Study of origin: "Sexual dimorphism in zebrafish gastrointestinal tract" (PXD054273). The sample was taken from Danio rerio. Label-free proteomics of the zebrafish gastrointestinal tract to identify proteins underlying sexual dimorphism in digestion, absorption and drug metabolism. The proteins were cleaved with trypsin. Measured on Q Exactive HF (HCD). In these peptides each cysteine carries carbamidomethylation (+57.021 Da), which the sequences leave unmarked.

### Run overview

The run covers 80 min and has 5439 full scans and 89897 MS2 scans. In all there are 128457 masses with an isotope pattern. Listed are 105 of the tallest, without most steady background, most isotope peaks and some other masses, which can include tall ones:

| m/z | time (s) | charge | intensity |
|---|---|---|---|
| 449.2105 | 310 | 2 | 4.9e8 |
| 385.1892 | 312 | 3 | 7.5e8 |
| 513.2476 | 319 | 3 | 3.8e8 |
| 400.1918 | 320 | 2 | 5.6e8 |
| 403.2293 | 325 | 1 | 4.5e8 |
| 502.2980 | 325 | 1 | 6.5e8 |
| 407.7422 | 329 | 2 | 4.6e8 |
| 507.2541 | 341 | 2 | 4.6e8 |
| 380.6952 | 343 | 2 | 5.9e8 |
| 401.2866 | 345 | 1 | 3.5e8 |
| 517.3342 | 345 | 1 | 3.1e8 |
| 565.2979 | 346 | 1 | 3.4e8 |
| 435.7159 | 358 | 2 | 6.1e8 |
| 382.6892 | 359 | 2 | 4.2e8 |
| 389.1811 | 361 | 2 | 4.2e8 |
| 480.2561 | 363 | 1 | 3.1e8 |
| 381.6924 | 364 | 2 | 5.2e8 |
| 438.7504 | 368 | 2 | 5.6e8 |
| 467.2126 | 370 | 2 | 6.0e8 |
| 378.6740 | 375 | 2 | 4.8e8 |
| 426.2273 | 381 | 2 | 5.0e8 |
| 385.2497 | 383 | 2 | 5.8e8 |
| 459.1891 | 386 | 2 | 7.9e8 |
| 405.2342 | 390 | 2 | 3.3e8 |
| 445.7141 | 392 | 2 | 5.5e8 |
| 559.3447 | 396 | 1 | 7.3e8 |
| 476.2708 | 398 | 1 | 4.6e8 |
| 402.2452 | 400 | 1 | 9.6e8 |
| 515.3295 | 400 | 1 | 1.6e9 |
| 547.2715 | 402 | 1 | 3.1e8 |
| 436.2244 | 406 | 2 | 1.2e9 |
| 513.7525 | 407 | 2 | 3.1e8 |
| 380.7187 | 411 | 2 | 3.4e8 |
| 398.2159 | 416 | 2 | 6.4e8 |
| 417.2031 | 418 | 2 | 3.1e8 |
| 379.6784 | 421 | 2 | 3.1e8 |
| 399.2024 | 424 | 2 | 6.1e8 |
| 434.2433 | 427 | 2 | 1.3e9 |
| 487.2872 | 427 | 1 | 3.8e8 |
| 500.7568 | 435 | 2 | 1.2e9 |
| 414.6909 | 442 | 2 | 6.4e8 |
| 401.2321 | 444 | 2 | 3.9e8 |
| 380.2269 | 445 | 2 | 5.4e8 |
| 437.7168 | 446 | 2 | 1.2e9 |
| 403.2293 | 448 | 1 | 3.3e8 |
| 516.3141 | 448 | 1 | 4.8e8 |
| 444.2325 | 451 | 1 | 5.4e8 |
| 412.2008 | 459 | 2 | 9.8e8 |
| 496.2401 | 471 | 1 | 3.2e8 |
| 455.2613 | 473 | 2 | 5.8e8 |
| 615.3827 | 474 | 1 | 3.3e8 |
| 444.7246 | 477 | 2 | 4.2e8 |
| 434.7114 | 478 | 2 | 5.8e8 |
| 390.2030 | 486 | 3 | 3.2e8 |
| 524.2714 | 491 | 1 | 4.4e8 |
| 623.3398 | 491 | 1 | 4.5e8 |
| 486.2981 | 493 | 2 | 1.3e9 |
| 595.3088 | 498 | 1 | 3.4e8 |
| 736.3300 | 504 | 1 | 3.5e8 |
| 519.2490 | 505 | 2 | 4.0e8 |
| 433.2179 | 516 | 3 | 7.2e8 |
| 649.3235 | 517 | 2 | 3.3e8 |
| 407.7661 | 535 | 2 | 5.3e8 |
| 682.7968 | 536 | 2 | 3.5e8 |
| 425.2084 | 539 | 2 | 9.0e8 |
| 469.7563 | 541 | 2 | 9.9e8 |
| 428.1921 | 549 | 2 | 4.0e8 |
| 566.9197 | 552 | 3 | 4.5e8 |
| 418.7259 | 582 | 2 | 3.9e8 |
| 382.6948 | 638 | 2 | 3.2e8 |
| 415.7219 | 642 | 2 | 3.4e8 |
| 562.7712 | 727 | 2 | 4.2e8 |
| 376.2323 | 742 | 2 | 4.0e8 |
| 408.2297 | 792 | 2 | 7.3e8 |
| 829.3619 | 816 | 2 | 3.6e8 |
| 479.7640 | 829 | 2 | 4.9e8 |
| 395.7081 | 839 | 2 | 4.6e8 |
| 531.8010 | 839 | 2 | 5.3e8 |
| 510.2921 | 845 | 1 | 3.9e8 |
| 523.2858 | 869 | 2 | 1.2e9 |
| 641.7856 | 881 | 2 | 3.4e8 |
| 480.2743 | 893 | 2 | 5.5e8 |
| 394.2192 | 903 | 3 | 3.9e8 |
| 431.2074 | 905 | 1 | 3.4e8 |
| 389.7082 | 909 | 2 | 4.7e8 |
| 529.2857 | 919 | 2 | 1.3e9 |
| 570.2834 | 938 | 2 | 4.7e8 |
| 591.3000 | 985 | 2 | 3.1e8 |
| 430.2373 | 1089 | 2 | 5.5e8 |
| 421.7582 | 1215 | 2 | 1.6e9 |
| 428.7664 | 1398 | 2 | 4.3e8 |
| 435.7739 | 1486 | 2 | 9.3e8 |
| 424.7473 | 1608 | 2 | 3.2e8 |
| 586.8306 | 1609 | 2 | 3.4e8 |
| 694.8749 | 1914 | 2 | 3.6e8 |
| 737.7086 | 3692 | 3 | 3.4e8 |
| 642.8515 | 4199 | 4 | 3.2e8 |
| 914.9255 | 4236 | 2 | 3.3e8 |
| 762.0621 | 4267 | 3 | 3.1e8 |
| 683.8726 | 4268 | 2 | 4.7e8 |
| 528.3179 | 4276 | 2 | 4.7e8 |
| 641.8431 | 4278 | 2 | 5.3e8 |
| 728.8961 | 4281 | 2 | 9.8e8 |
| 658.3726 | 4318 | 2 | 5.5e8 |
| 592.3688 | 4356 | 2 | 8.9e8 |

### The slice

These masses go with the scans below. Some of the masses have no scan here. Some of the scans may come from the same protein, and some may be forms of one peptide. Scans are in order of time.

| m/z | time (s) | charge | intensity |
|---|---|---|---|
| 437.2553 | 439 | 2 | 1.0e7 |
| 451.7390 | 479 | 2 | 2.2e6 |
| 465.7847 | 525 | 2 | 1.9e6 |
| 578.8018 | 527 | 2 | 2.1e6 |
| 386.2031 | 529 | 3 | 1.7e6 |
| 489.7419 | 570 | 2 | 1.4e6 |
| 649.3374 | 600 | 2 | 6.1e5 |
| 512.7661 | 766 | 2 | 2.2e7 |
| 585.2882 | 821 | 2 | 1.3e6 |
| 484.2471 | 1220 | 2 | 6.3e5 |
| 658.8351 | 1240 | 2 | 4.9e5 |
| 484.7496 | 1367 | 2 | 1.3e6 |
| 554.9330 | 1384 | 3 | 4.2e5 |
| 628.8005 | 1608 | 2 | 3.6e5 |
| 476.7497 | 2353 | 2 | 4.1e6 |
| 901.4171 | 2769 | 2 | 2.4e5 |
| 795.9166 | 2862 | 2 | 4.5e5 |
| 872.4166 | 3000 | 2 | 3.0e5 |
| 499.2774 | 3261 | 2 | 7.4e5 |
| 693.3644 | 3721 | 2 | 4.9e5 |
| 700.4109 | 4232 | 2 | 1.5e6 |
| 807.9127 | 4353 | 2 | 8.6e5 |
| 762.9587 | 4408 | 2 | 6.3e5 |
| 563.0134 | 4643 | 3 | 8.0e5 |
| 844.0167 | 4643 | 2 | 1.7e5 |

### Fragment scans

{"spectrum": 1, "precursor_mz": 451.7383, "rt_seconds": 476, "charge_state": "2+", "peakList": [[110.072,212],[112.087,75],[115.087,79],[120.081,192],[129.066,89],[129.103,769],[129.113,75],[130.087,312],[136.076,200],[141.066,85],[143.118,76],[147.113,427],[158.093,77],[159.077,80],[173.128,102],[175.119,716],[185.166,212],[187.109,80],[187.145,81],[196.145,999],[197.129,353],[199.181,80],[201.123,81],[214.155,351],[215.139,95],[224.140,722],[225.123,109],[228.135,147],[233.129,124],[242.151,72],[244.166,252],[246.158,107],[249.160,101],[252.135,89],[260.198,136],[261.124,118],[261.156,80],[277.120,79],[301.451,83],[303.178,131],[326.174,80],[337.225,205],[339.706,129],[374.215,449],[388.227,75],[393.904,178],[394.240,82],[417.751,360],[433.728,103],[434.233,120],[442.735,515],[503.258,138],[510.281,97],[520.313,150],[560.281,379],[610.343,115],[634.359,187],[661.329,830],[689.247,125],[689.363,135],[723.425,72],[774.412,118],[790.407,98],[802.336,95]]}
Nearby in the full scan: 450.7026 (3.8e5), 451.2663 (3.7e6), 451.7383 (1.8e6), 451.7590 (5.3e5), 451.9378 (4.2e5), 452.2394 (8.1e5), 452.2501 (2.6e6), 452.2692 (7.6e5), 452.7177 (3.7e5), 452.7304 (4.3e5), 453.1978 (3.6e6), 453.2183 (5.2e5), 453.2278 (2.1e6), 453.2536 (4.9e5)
Best candidate: QLTGEAGAR - 99%
Source protein: Uncharacterized protein cusr (si:dkey-16m19.1, A0A8M1PV78)
Explained peaks: R-NH3 immonium = 112.087, R immonium = 129.113, y1-NH3+ = 158.093, y1+ = 175.119, a2+ = 214.155, b2-H2O+ = 224.140, b2-NH3+ = 225.123, b2+ = 242.151, y2+ = 246.158, y5++ = 252.135, y3+ = 303.178, b3-NH3+ = 326.174, y4+ = 374.215, precursor-H2O++ = 442.735, y5+ = 503.258, y6+ = 560.281, y7+ = 661.329, y8+ = 774.412

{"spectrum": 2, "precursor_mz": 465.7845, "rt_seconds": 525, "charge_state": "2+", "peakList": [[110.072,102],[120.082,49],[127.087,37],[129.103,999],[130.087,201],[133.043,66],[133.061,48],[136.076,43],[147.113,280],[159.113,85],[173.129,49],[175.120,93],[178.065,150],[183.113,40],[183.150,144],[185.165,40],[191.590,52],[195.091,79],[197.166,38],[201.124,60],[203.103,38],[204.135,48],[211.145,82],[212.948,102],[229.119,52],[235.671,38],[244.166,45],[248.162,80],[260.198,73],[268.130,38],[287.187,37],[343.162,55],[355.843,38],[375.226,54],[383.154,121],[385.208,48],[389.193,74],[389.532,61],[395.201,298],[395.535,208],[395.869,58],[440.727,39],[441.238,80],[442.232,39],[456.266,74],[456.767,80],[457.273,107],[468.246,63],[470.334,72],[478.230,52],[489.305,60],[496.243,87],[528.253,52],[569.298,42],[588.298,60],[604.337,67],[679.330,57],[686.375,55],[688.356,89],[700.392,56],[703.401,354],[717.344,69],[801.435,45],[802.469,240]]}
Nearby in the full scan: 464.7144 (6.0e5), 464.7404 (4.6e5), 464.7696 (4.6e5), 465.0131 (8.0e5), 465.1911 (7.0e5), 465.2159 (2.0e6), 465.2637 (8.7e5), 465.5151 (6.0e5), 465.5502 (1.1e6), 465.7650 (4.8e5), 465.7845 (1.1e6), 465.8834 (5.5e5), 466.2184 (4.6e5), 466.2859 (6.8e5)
Best candidate: KVVDQLTK - 99%
Source protein: Myb-binding protein 1A-like protein (mybbp1a, Q6DRL5)
Explained peaks: y1-H2O+ = 129.103, y1-NH3+ = 130.087, y1+ = 147.113, b2-NH3+ = 211.145, y2+ = 248.162, int. VDQ = 343.162, int. VVDQ = 442.232, precursor-NH3++ = 457.273, y4+ = 489.305, y5+ = 604.337, y6-NH3+ = 686.375, y6+ = 703.401, y7+ = 802.469

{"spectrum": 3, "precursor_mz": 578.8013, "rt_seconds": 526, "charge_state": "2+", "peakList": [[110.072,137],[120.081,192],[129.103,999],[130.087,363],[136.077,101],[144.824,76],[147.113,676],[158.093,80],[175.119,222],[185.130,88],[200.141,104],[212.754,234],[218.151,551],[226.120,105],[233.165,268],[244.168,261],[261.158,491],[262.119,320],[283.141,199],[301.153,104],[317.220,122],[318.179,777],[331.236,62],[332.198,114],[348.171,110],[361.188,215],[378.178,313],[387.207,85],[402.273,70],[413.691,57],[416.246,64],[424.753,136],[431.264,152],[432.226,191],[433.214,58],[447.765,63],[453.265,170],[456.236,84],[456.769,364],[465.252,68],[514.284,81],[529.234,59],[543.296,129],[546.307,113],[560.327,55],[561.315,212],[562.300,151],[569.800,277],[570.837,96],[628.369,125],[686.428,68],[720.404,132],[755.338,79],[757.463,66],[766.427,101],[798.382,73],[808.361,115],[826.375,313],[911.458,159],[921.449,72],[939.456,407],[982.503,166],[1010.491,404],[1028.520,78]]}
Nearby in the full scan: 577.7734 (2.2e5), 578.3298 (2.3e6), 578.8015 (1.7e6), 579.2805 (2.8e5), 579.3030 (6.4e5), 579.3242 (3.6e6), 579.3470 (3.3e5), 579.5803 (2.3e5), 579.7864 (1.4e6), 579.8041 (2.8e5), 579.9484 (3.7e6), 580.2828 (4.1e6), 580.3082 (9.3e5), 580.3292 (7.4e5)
Best candidate: EDAGRPEALAK - 99%
Source protein: Heterogeneous nuclear ribonucleoprotein A0b isoform X1 (hnrnpa0b, A0AC58H5Q9)
Explained peaks: y1-H2O+ = 129.103, y1-NH3+ = 130.087, y1+ = 147.113, y2-H2O+ = 200.141, y2+ = 218.151, y3+ = 331.236, y4+ = 402.273, b8++ = 413.691, y9-H2O++ = 447.765, y9++ = 456.769, y10++ = 514.284, b5+ = 529.234, precursor-H2O++ = 569.800, y6+ = 628.369, b7+ = 755.338, a8+ = 798.382, b8-H2O+ = 808.361, b8+ = 826.375, a9+ = 911.458, b9-H2O+ = 921.449, b9+ = 939.456, a10+ = 982.503, b10+ = 1010.491

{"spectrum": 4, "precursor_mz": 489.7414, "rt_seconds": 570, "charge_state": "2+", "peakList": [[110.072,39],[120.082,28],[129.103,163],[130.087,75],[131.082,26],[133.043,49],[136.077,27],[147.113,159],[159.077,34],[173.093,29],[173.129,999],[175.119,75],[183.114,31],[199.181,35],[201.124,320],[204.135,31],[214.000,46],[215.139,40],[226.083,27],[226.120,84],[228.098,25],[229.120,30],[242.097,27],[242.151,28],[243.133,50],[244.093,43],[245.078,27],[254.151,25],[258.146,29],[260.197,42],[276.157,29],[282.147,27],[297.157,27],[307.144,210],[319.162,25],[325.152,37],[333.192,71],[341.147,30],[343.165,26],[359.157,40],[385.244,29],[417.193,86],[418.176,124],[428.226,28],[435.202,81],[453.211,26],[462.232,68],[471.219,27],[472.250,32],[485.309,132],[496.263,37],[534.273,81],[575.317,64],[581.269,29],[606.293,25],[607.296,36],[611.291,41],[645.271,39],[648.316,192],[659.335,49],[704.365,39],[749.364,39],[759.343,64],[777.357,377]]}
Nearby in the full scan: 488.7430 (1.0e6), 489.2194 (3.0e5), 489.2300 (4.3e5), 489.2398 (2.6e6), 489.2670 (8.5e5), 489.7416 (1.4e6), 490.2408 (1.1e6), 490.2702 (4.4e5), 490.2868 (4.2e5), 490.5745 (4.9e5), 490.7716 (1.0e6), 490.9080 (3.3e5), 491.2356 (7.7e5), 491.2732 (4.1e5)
Best candidate: SLENVQCK via the M+1 peak - 99%
Source protein: Myb-binding protein 1A-like protein (mybbp1a, Q6DRL5)
Explained peaks: y1-H2O+ = 129.103, y1-NH3+ = 130.087, C(cam) immonium = 133.043, y1+ = 147.113, a2+ = 173.129, b2-H2O+ = 183.114, b2+ = 201.124, int. LE-CO = 215.139, int. EN-H2O = 226.083, int. LE = 243.133, int. EN = 244.093, y2+ = 307.144, int. ENV-H2O = 325.152, int. ENV = 343.165, y3-H2O+ = 417.193, y3-NH3+ = 418.176, y3+ = 435.202, int. ENVQ = 471.219, y4+ = 534.273, y5+ = 648.316, y6-H2O+ = 759.343, y6+ = 777.357

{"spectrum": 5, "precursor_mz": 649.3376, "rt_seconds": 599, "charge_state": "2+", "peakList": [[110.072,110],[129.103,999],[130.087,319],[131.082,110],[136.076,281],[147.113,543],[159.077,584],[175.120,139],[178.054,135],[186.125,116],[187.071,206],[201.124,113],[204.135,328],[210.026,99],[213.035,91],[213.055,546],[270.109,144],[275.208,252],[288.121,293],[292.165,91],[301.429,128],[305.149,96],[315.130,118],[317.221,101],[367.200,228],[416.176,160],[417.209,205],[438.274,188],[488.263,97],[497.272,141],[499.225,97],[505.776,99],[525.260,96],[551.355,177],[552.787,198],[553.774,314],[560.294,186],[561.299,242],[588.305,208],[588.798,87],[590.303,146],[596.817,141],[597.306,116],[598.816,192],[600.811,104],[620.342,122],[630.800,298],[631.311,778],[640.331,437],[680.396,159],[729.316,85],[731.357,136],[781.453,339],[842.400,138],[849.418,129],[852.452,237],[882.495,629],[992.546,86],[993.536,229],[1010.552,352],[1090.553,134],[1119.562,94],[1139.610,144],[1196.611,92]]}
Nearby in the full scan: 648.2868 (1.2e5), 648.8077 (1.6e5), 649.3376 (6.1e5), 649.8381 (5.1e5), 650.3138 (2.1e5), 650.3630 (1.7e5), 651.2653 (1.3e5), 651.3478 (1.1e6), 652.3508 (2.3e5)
Best candidate: TGEQTTELYKK - 99%
Source protein: Myb-binding protein 1A-like protein (mybbp1a, Q6DRL5)
Explained peaks: y1-H2O+ = 129.103, y1-NH3+ = 130.087, a2+ = 131.082, Y immonium = 136.076, y1+ = 147.113, b2+ = 159.077, int. GE = 187.071, b3-H2O+ = 270.109, y2+ = 275.208, b3+ = 288.121, int. YK = 292.165, int. GEQ = 315.130, b4+ = 416.176, y3+ = 438.274, y8-NH3++ = 497.272, b5-H2O+ = 499.225, y8++ = 505.776, y4+ = 551.355, y9-H2O++ = 561.299, y10-NH3++ = 590.303, y10++ = 598.816, precursor-H2O++ = 640.331, y5+ = 680.396, b7-H2O+ = 729.316, y6+ = 781.453, b8-H2O+ = 842.400, y7+ = 882.495, y8-H2O+ = 992.546, y8-NH3+ = 993.536, y8+ = 1010.552, y9+ = 1139.610, y10+ = 1196.611

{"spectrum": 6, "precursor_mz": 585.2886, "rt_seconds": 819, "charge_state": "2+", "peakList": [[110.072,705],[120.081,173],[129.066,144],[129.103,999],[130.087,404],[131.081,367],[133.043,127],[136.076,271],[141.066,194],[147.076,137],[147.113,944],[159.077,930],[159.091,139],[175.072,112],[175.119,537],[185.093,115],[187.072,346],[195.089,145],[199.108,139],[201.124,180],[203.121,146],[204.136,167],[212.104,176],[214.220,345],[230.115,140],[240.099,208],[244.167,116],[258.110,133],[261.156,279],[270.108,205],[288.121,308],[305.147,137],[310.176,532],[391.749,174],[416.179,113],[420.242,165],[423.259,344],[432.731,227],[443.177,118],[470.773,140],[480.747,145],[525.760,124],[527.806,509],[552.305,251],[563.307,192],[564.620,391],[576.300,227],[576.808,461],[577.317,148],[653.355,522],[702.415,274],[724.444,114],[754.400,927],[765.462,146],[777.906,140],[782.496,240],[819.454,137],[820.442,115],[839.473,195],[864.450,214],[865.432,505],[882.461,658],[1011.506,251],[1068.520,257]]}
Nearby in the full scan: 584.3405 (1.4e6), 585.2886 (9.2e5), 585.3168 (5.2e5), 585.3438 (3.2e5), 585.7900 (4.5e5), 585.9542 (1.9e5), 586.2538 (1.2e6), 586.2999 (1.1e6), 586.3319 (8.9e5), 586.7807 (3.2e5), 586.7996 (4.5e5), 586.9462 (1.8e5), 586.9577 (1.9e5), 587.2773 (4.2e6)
Compared with scan 5, the neutral mass is about 128.10 Da lighter. Recurring here: scan 5's b2+, b3+, b4+ and y1+. Shifted by that mass: that scan's y3+ to 310.176 (y2+ here), y4+ to 423.259 (y3+ here), y5+ to 552.305 (y4+ here), y6+ to 653.355 (y5+ here), y7+ to 754.400 (y6+ here).
Best candidate: TGEQTTELYK - 99%
Source protein: Myb-binding protein 1A-like protein (mybbp1a, Q6DRL5)
Explained peaks: y1-H2O+ = 129.103, y1-NH3+ = 130.087, a2+ = 131.081, Y immonium = 136.076, b2-H2O+ = 141.066, y1+ = 147.113, b2+ = 159.077, int. GE = 187.072, int. QT-H2O = 212.104, int. QT = 230.115, int. EQ-H2O = 240.099, int. EQ = 258.110, b3-H2O+ = 270.108, b3+ = 288.121, y2+ = 310.176, b4+ = 416.179, y3+ = 423.259, y7-H2O++ = 432.731, y9-H2O++ = 525.760, y4+ = 552.305, y5+ = 653.355, y6+ = 754.400, y7-H2O+ = 864.450, y7-NH3+ = 865.432, y7+ = 882.461, y8+ = 1011.506, y9+ = 1068.520

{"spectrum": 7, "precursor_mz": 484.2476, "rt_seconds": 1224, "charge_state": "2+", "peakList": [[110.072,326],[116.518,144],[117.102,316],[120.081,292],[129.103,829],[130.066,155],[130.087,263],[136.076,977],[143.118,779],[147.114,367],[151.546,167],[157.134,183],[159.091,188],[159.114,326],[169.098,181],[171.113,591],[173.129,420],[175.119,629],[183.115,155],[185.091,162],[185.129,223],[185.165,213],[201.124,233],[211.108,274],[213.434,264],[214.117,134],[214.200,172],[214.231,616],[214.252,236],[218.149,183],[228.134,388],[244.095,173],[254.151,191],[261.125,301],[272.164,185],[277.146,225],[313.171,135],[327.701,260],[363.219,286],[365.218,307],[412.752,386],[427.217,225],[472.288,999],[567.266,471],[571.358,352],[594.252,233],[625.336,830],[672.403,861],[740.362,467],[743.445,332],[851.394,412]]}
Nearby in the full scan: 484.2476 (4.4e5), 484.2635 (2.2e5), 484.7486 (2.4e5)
Best candidate: VQDPYFAK - 99%
Source protein: 26S proteasome non-ATPase regulatory subunit 13 (psmd13, Q7ZU69)
Explained peaks: F immonium = 120.081, y1-H2O+ = 129.103, y1-NH3+ = 130.087, Y immonium = 136.076, y1+ = 147.114, y2-NH3+ = 201.124, b2-NH3+ = 211.108, y2+ = 218.149, b2+ = 228.134, y5++ = 313.171, y3+ = 365.218, y5+ = 625.336, y6+ = 740.362, y7-NH3+ = 851.394

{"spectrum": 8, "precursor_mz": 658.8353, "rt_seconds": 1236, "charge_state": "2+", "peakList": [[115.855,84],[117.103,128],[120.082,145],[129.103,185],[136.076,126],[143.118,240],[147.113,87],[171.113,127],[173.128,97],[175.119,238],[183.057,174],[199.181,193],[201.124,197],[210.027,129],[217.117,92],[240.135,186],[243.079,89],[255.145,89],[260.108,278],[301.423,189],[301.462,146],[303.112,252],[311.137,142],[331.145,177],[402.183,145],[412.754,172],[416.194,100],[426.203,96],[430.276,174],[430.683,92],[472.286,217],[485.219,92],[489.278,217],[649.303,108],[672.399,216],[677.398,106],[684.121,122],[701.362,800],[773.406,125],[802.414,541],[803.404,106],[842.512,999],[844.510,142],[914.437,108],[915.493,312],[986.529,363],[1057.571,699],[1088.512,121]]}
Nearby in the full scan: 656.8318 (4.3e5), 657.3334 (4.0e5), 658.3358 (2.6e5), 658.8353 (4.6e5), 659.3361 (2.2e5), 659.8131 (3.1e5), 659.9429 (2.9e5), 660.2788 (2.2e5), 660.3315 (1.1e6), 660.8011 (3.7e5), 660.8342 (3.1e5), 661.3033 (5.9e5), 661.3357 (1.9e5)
Best candidate: VCAALTPDSQVR - 99%
Source protein: Uncharacterized protein cusr (si:dkey-16m19.1, A0A8M1PV78)
Explained peaks: y1+ = 175.119, b2+ = 260.108, int. CAA = 303.112, b3+ = 331.145, b4+ = 402.183, y4+ = 489.278, y6+ = 701.362, y7+ = 802.414, y8+ = 915.493, y9+ = 986.529, y10+ = 1057.571

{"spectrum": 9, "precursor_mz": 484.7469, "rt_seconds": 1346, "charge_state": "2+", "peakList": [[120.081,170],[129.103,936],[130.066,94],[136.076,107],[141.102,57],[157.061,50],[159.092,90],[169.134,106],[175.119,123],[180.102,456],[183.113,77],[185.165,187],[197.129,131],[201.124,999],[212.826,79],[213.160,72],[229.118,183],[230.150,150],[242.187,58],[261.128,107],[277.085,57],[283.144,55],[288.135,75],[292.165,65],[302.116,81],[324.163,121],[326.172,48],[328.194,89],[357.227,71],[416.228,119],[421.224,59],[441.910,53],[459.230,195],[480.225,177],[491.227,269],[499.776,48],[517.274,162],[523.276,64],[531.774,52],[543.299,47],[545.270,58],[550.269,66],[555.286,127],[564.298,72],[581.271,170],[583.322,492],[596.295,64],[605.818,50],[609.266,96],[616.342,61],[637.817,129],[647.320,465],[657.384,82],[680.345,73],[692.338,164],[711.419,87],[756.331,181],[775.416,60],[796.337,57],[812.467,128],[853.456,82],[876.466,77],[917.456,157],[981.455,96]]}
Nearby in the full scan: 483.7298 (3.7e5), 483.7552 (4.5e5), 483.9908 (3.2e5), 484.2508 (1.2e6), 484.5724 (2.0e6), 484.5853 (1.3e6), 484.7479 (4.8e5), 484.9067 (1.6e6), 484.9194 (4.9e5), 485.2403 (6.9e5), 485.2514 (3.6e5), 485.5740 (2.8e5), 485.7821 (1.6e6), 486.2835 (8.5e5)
Best candidate: VLFGEM(ox)TR - 90%
Source protein: NADH dehydrogenase [ubiquinone] iron-sulfur protein 2, mitochondrial (ndufs2, F1Q4N4)
Explained peaks: F immonium = 120.081, y1+ = 175.119, a2+ = 185.165, b2+ = 213.160, y5-CH4SO+ = 545.270, y5+ = 609.266, y6-CH4SO+ = 692.338, y6+ = 756.331
Probable co-eluting peptide: LM(ox)EWTKPEVM(ox)R [z=3] - b2+ = 261.128, y3+ = 421.224, y4+ = 550.269, y5+ = 647.320, y6+ = 775.416, y7+ = 876.466

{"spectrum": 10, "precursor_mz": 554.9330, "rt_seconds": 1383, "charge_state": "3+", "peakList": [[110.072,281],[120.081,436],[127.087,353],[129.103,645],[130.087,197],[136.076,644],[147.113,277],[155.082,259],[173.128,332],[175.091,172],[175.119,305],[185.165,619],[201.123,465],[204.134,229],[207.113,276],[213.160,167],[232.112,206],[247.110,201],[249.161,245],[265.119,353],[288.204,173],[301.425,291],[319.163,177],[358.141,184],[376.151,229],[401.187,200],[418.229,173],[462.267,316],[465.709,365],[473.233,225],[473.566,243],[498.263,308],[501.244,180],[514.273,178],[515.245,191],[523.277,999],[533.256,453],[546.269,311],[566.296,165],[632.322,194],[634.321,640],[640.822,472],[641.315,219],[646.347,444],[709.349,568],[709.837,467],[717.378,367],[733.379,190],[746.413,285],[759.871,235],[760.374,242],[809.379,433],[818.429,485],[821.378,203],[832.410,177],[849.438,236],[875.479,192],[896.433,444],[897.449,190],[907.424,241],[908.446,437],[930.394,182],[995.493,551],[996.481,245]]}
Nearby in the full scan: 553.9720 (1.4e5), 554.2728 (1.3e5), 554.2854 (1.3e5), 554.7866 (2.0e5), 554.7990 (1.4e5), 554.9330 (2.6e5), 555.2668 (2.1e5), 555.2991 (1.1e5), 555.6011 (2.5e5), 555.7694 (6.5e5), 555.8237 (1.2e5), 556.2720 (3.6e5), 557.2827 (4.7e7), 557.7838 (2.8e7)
Best candidate: GSTHDRFEVGDLSSR - 99%
Source protein: Uncharacterized protein cusr (si:dkey-16m19.1, A0A8M1PV78)
Explained peaks: H immonium = 110.072, F immonium = 120.081, y1+ = 175.119, b7++ = 401.187, y4+ = 462.267, b8++ = 465.709, y12+++ = 473.233, y12+++ isotope = 473.566, b9++ = 515.245, y6+ = 634.321, y11++ = 640.822, y12++ = 709.349, y7+ = 733.379, y13++ = 759.871, y13++ isotope = 760.374, b8+ = 930.394

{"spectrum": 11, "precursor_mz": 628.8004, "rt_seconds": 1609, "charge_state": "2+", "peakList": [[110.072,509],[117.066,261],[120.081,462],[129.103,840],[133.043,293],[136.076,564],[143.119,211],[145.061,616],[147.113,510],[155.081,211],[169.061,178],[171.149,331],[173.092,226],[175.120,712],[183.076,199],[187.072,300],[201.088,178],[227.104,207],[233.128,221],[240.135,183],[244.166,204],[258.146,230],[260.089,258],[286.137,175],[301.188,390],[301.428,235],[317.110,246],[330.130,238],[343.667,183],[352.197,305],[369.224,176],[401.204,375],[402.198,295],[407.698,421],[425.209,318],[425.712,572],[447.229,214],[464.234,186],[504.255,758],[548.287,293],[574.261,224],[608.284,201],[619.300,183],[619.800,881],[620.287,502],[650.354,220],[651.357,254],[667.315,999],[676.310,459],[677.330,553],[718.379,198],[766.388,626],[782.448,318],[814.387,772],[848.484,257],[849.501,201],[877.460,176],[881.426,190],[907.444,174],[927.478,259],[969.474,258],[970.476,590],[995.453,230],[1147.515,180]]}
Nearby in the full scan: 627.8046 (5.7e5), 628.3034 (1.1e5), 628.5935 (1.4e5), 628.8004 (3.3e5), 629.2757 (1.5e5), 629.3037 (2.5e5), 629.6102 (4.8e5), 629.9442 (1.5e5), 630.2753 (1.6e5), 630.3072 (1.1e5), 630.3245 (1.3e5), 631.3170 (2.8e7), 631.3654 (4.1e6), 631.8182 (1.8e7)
Best candidate: EAELHEMLER - 90%
Source protein: Myb-binding protein 1A-like protein (mybbp1a, Q6DRL5)
Explained peaks: H immonium = 110.072, a2+ = 173.092, y1+ = 175.120, b2-H2O+ = 183.076, b2+ = 201.088, b3+ = 330.130, y6++ = 407.698, b4-H2O+ = 425.209, y7++ = 464.234, y4+ = 548.287, precursor-H2O++ = 619.800, precursor-NH3++ = 620.287, y5+ = 677.330, y6+ = 814.387, y7+ = 927.478

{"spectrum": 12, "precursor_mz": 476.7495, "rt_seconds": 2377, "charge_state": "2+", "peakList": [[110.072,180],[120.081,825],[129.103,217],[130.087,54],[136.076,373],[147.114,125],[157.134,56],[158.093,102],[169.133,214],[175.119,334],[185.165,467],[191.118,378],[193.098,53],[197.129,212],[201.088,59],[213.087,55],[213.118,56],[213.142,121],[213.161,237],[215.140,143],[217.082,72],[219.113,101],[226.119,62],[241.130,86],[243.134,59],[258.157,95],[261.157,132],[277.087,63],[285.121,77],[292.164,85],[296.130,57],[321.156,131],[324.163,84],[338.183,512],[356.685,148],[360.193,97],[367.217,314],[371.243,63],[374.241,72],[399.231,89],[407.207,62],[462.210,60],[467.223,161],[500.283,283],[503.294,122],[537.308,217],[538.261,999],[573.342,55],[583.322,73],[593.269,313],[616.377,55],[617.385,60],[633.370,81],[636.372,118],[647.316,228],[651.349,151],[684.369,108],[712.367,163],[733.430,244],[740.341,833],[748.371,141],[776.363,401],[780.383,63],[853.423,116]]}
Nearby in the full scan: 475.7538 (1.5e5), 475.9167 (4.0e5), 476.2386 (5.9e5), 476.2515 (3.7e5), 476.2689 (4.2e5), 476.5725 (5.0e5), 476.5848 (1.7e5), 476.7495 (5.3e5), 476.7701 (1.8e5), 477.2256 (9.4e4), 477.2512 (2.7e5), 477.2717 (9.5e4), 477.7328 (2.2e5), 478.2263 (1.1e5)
Against scan 9, this peptide measures about 15.99 Da lighter. Shared peaks include that scan's b2+ and y1+. Moved by the same mass: scan 9's y5+ to 593.269, y6+ to 740.341.
Best candidate: VLFGEMTR - 95%
Source protein: NADH dehydrogenase [ubiquinone] iron-sulfur protein 2, mitochondrial (ndufs2, F1Q4N4)
Explained peaks: F immonium = 120.081, y1-NH3+ = 158.093, y1+ = 175.119, a2+ = 185.165, b2+ = 213.161, y2-H2O+ = 258.157, y3+ = 407.207, y5+ = 593.269, y6+ = 740.341, y7+ = 853.423
Probable co-eluting peptide: TRLEM(ox)EIAEYR [z=3] - y2+ = 338.183, b3+ = 371.243, y3+ = 467.223, b4+ = 500.283, y4+ = 538.261, b5+ = 647.316, y5+ = 651.349, b6+ = 776.363, y6+ = 780.383

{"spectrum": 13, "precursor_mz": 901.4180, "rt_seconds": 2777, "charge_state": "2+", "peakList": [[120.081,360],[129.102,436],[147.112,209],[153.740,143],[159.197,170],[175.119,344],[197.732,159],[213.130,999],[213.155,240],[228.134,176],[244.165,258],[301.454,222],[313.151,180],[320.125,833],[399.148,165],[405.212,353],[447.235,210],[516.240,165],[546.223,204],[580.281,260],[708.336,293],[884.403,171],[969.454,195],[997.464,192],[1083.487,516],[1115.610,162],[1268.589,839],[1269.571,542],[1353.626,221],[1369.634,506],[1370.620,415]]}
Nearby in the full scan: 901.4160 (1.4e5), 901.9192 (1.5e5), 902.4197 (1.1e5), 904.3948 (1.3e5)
Best candidate: FGDLTGQNNFQNQYR - 99%
Source protein: Uncharacterized protein cusr (si:dkey-16m19.1, A0A8M1PV78)
Explained peaks: F immonium = 120.081, y1+ = 175.119, b3+ = 320.125, b5-H2O+ = 516.240, y4+ = 580.281, y5+ = 708.336, y7+ = 969.454, y8+ = 1083.487, y10+ = 1268.589, y11+ = 1369.634

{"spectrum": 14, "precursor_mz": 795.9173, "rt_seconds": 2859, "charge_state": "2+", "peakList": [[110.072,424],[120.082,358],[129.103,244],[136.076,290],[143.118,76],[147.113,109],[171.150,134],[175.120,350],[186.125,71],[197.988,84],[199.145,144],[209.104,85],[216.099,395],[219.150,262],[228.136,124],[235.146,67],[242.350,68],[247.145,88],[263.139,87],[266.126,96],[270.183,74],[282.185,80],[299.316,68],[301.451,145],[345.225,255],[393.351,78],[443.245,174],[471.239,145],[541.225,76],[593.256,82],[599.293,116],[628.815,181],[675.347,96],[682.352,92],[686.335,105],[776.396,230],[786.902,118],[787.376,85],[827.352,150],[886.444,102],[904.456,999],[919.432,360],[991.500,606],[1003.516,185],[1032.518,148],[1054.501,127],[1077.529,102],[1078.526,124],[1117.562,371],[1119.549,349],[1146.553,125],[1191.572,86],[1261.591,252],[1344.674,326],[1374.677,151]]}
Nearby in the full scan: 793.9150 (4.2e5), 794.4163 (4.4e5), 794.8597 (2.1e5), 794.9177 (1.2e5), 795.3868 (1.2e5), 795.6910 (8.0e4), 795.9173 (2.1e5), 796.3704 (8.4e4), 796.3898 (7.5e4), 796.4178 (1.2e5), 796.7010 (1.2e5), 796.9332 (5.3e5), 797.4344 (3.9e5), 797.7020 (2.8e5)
Best candidate: FVGGLNVQTTNDGLR - 99%
Source protein: Heterogeneous nuclear ribonucleoprotein A0b isoform X1 (hnrnpa0b, A0AC58H5Q9)
Explained peaks: F immonium = 120.082, y1+ = 175.120, a2+ = 219.150, int. GGL = 228.136, b2+ = 247.145, y3+ = 345.225, y6+ = 675.347, y7+ = 776.396, precursor-H2O++ = 786.902, y8-H2O+ = 886.444, y8+ = 904.456, y9+ = 1003.516, y10+ = 1117.562, y13+ = 1344.674

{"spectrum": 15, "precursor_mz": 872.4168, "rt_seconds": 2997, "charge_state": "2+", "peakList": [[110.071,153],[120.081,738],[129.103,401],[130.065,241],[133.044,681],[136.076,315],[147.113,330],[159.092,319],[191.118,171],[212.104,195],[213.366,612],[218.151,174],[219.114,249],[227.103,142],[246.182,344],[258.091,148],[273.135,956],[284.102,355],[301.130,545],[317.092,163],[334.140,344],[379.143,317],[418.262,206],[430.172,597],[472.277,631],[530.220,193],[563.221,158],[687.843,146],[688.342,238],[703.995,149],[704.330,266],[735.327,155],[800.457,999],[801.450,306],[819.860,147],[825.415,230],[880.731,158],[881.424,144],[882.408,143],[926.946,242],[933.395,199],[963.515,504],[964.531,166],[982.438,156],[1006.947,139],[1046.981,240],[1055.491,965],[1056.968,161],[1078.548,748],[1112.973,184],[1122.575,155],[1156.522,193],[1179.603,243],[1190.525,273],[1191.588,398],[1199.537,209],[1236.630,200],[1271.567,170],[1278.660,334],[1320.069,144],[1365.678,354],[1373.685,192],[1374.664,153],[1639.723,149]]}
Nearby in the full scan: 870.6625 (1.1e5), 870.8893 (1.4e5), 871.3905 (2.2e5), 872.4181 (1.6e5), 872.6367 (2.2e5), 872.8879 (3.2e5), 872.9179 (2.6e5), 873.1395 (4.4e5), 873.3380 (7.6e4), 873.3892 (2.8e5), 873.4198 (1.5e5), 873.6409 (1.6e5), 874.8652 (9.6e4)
Best candidate: FACSSIDYPGEVTVAK - 99%
Source protein: Uncharacterized protein cusr (si:dkey-16m19.1, A0A8M1PV78)
Explained peaks: F immonium = 120.081, y1-H2O+ = 129.103, C(cam) immonium = 133.044, Y immonium = 136.076, y1+ = 147.113, a2+ = 191.118, y2+ = 218.151, b2+ = 219.114, b3+ = 379.143, y4+ = 418.262, y8+ = 800.457, y9+ = 963.515, y10+ = 1078.548, y12+ = 1278.660, y13+ = 1365.678

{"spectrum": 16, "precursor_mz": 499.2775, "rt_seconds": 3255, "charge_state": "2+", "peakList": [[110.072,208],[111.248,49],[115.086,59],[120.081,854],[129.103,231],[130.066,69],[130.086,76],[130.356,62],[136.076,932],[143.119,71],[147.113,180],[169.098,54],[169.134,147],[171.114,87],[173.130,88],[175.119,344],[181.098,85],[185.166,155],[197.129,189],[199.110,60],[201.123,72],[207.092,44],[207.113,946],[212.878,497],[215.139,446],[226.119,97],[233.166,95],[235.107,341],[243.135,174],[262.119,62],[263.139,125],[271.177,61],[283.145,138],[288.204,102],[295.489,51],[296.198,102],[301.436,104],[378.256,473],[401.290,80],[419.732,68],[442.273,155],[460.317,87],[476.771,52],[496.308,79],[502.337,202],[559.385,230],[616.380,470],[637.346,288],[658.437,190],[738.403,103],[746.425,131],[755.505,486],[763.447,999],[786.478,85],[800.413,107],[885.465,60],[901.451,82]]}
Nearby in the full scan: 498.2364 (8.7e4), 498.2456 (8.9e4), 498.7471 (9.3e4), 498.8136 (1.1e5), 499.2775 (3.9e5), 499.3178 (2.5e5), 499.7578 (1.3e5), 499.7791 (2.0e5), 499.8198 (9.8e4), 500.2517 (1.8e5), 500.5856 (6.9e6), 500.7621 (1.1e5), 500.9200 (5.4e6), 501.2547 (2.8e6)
Best candidate: AYFNTLLR - 99%
Source protein: Exosome complex exonuclease RRP44 (dis3, A0A8M9Q0K2)
Explained peaks: F immonium = 120.081, Y immonium = 136.076, y1+ = 175.119, int. TL-H2O = 197.129, a2+ = 207.113, int. TL = 215.139, b2+ = 235.107, int. FN = 262.119, y2-NH3+ = 271.177, y2+ = 288.204, y3+ = 401.290, y4+ = 502.337, y5+ = 616.380, y6-NH3+ = 746.425, y6+ = 763.447

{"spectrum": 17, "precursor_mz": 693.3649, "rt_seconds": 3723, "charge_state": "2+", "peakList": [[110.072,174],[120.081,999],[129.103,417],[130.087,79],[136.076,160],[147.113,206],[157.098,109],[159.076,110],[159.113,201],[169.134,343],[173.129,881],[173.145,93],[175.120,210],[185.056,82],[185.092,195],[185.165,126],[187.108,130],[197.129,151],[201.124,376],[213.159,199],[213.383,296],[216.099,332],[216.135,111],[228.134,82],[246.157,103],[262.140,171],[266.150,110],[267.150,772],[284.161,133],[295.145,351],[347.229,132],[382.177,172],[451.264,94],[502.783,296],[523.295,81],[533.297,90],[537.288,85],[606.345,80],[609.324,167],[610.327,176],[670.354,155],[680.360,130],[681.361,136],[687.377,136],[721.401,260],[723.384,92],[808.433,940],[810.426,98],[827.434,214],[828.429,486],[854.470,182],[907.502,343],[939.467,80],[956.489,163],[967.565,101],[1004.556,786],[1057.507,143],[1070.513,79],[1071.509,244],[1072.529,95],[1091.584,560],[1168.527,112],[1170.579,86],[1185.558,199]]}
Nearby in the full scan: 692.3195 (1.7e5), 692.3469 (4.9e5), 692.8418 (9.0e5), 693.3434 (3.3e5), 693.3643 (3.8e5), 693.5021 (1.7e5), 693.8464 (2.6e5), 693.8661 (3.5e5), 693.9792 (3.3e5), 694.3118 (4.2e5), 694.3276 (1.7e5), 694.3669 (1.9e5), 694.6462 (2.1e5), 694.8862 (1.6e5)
Best candidate: FFSPVSGNVYIR - 99%
Source protein: Uncharacterized protein cusr (si:dkey-16m19.1, A0A8M1PV78)
Explained peaks: F immonium = 120.081, Y immonium = 136.076, int. SP-CO = 157.098, int. VS-CO = 159.113, int. PV-CO = 169.134, y1+ = 175.120, int. SP = 185.092, int. VS = 187.108, int. PV = 197.129, int. SPV-H2O = 266.150, a2+ = 267.150, int. SPV = 284.161, b2+ = 295.145, b3+ = 382.177, y3+ = 451.264, y9++ = 502.783, y10-H2O++ = 537.288, y6+ = 721.401, y7+ = 808.433, y8+ = 907.502, y9+ = 1004.556, y10+ = 1091.584

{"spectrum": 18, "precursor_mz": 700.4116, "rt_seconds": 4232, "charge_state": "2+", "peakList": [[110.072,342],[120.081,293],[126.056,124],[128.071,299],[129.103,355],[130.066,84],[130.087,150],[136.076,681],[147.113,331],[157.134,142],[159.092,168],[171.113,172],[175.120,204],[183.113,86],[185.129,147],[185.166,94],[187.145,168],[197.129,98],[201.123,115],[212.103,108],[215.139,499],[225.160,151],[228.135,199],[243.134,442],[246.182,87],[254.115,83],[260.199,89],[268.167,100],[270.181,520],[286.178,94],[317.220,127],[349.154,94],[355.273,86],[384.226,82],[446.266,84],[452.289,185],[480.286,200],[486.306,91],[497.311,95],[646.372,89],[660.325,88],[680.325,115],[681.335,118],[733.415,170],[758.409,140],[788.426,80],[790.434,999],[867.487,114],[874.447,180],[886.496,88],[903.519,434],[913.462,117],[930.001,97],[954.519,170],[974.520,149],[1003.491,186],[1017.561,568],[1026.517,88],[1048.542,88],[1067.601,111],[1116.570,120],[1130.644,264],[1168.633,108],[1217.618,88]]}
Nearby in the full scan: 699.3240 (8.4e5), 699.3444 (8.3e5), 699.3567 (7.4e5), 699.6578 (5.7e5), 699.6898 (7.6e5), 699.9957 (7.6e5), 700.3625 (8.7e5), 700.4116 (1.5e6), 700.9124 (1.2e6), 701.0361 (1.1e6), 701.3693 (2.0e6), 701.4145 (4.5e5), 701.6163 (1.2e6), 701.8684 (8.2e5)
Best candidate: LGVLNLGSSLEAVK - 99%
Source protein: Uncharacterized protein cusr (si:dkey-16m19.1, A0A8M1PV78)
Explained peaks: y1-H2O+ = 129.103, y1-NH3+ = 130.087, y1+ = 147.113, b2+ = 171.113, y2+ = 246.182, b3+ = 270.181, y3+ = 317.220, int. GVLN = 384.226, y4+ = 446.266, b5-NH3+ = 480.286, b5+ = 497.311, y6+ = 646.372, y7+ = 733.415, y8+ = 790.434, y9-NH3+ = 886.496, y9+ = 903.519, y10+ = 1017.561, y11+ = 1130.644

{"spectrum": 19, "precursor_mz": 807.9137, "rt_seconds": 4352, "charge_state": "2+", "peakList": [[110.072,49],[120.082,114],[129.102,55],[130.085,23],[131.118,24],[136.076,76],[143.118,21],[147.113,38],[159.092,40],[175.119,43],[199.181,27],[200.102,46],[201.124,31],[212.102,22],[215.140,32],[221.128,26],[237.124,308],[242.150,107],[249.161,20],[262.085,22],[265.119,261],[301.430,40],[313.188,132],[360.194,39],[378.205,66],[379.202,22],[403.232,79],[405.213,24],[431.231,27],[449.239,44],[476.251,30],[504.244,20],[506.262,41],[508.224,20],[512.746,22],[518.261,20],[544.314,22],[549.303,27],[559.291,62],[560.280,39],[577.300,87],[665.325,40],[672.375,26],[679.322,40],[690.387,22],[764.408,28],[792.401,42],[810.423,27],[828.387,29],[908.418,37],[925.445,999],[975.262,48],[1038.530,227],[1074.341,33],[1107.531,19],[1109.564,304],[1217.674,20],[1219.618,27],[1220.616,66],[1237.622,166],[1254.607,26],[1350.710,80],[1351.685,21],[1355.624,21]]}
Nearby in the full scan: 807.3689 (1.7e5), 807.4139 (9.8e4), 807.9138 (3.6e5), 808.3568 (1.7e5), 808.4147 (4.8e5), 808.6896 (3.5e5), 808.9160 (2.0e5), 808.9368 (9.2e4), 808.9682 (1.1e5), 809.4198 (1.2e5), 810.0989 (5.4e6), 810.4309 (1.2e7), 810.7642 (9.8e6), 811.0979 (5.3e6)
Best candidate: TYLQALPYFDRLD - 99%
Source protein: NADH dehydrogenase [ubiquinone] iron-sulfur protein 2, mitochondrial (ndufs2, F1Q4N4)
Explained peaks: F immonium = 120.082, Y immonium = 136.076, int. QA = 200.102, a2+ = 237.124, int. LQ = 242.150, b2+ = 265.119, int. LQA = 313.188, b3-H2O+ = 360.194, b3+ = 378.205, y3+ = 403.232, int. YLQ = 405.213, int. YLQA = 476.251, b4+ = 506.262, y4+ = 518.261, a5+ = 549.303, b5-H2O+ = 559.291, b5-NH3+ = 560.280, b5+ = 577.300, y5+ = 665.325, b6-H2O+ = 672.375, int. PYFDR = 679.322, b6+ = 690.387, int. PYFDRL = 792.401, y6+ = 828.387, y7-NH3+ = 908.418, y7+ = 925.445, y8+ = 1038.530, y9+ = 1109.564, y10-H2O+ = 1219.618, y10+ = 1237.622, y11+ = 1350.710, b11-NH3+ = 1351.685

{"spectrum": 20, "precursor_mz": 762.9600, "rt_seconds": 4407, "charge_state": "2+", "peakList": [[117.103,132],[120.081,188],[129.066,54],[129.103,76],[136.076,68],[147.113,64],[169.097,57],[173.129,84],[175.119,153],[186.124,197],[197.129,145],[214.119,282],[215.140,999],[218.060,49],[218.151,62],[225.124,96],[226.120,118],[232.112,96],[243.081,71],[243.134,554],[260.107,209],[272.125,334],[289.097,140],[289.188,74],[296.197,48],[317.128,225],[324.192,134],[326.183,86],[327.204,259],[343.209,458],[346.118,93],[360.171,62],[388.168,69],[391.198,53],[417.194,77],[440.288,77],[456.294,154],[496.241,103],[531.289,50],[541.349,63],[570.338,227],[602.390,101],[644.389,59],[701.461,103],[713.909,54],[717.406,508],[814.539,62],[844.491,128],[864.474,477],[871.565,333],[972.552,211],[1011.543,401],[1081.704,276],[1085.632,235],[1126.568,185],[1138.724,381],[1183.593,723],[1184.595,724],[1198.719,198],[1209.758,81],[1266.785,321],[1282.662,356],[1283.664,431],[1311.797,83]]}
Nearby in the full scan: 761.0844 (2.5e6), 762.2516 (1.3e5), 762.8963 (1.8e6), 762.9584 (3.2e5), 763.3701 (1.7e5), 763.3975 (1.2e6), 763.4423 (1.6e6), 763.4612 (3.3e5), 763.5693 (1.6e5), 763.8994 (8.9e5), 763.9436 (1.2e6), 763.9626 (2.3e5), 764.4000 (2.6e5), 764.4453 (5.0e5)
Best candidate: NVIILQTVLQEVR - 90%
Source protein: Exosome complex exonuclease RRP44 (dis3, A0A8M9Q0K2)
Explained peaks: y1+ = 175.119, a2+ = 186.124, b2+ = 214.119, b3+ = 327.204, b4+ = 440.288, y4+ = 531.289, y7+ = 844.491, y8+ = 972.552, y9+ = 1085.632, y10+ = 1198.719, y11+ = 1311.797
Probable co-eluting peptide: EIVGDFFFNLPAR [z=2] - b2+ = 243.134, y3+ = 343.209, y4+ = 456.294, y5+ = 570.338, y6+ = 717.406, y7+ = 864.474, y8+ = 1011.543, y9+ = 1126.568, y10+ = 1183.593, y11+ = 1282.662

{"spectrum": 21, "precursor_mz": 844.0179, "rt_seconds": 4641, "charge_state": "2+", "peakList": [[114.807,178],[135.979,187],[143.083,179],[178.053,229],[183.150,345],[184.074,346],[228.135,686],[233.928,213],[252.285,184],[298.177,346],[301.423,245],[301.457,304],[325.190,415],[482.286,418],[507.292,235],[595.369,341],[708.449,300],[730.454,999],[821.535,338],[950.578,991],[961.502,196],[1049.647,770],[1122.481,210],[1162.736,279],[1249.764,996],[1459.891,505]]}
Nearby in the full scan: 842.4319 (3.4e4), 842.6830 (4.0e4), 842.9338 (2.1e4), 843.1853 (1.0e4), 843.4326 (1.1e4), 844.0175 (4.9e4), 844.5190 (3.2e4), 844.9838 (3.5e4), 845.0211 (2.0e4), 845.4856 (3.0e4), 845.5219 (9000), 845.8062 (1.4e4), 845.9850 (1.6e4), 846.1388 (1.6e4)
Best candidate: INPLSLVEIILHVAR - 99%
Source protein: 26S proteasome non-ATPase regulatory subunit 13 (psmd13, Q7ZU69)
Explained peaks: b2+ = 228.135, int. PLS = 298.177, b3+ = 325.190, y4+ = 482.286, b5-H2O+ = 507.292, y5+ = 595.369, y6+ = 708.449, y13++ = 730.454, y7+ = 821.535, y8+ = 950.578, y9+ = 1049.647, y10+ = 1162.736, y11+ = 1249.764, y13+ = 1459.891

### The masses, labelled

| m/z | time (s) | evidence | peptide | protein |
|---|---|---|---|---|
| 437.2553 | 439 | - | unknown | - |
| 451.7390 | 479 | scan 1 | QLTGEAGAR | si:dkey-16m19.1 |
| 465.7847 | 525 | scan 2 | KVVDQLTK | mybbp1a |
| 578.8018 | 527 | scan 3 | EDAGRPEALAK | hnrnpa0b |
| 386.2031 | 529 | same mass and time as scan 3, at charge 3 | EDAGRPEALAK | hnrnpa0b |
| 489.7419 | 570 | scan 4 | SLENVQCK via the M+1 peak | mybbp1a |
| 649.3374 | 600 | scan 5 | TGEQTTELYKK | mybbp1a |
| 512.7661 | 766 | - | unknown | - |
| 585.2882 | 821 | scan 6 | TGEQTTELYK | mybbp1a |
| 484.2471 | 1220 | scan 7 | VQDPYFAK | psmd13 |
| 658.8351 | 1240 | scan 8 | VCAALTPDSQVR | si:dkey-16m19.1 |
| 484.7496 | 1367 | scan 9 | VLFGEM(ox)TR | ndufs2 |
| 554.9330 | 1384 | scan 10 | GSTHDRFEVGDLSSR | si:dkey-16m19.1 |
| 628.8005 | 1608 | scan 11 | EAELHEMLER | mybbp1a |
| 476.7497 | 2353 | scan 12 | VLFGEMTR | ndufs2 |
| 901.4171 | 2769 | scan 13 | FGDLTGQNNFQNQYR | si:dkey-16m19.1 |
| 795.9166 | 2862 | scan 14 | FVGGLNVQTTNDGLR | hnrnpa0b |
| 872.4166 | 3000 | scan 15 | FACSSIDYPGEVTVAK | si:dkey-16m19.1 |
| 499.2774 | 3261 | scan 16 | AYFNTLLR | dis3 |
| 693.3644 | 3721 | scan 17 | FFSPVSGNVYIR | si:dkey-16m19.1 |
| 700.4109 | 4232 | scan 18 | LGVLNLGSSLEAVK | si:dkey-16m19.1 |
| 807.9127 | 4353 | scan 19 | TYLQALPYFDRLD | ndufs2 |
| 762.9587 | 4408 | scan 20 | NVIILQTVLQEVR | dis3 |
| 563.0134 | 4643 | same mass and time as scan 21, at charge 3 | INPLSLVEIILHVAR | psmd13 |
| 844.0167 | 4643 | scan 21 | INPLSLVEIILHVAR | psmd13 |

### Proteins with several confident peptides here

- Scans 1, 8, 10, 13, 15, 17 and 18: 7 peptides of Uncharacterized protein cusr (si:dkey-16m19.1, A0A8M1PV78). These scans cover residues 131-142, 148-168, 211-224, 343-357, 399-414 and 670-684 of its 978 residues.
- Scans 2, 4, 5, 6 and 11: 5 peptides of Myb-binding protein 1A-like protein (mybbp1a, Q6DRL5). These scans cover residues 931-940 and 1064-1089 of its 1269 residues.
- Scans 3 and 14: 2 peptides of Heterogeneous nuclear ribonucleoprotein A0b isoform X1 (hnrnpa0b, A0AC58H5Q9). These scans cover residues 11-25 and 87-97 of its 314 residues.
- Scans 7 and 21: 2 peptides of 26S proteasome non-ATPase regulatory subunit 13 (psmd13, Q7ZU69). These scans cover residues 47-54 and 73-87 of its 378 residues.
- Scans 9, 12 and 19: 2 peptides of NADH dehydrogenase [ubiquinone] iron-sulfur protein 2, mitochondrial (ndufs2, F1Q4N4). These scans cover residues 129-141 and 173-180 of its 464 residues.
- Scans 16 and 20: 2 peptides of Exosome complex exonuclease RRP44 (dis3, A0A8M9Q0K2). These scans cover residues 84-96 and 731-738 of its 950 residues.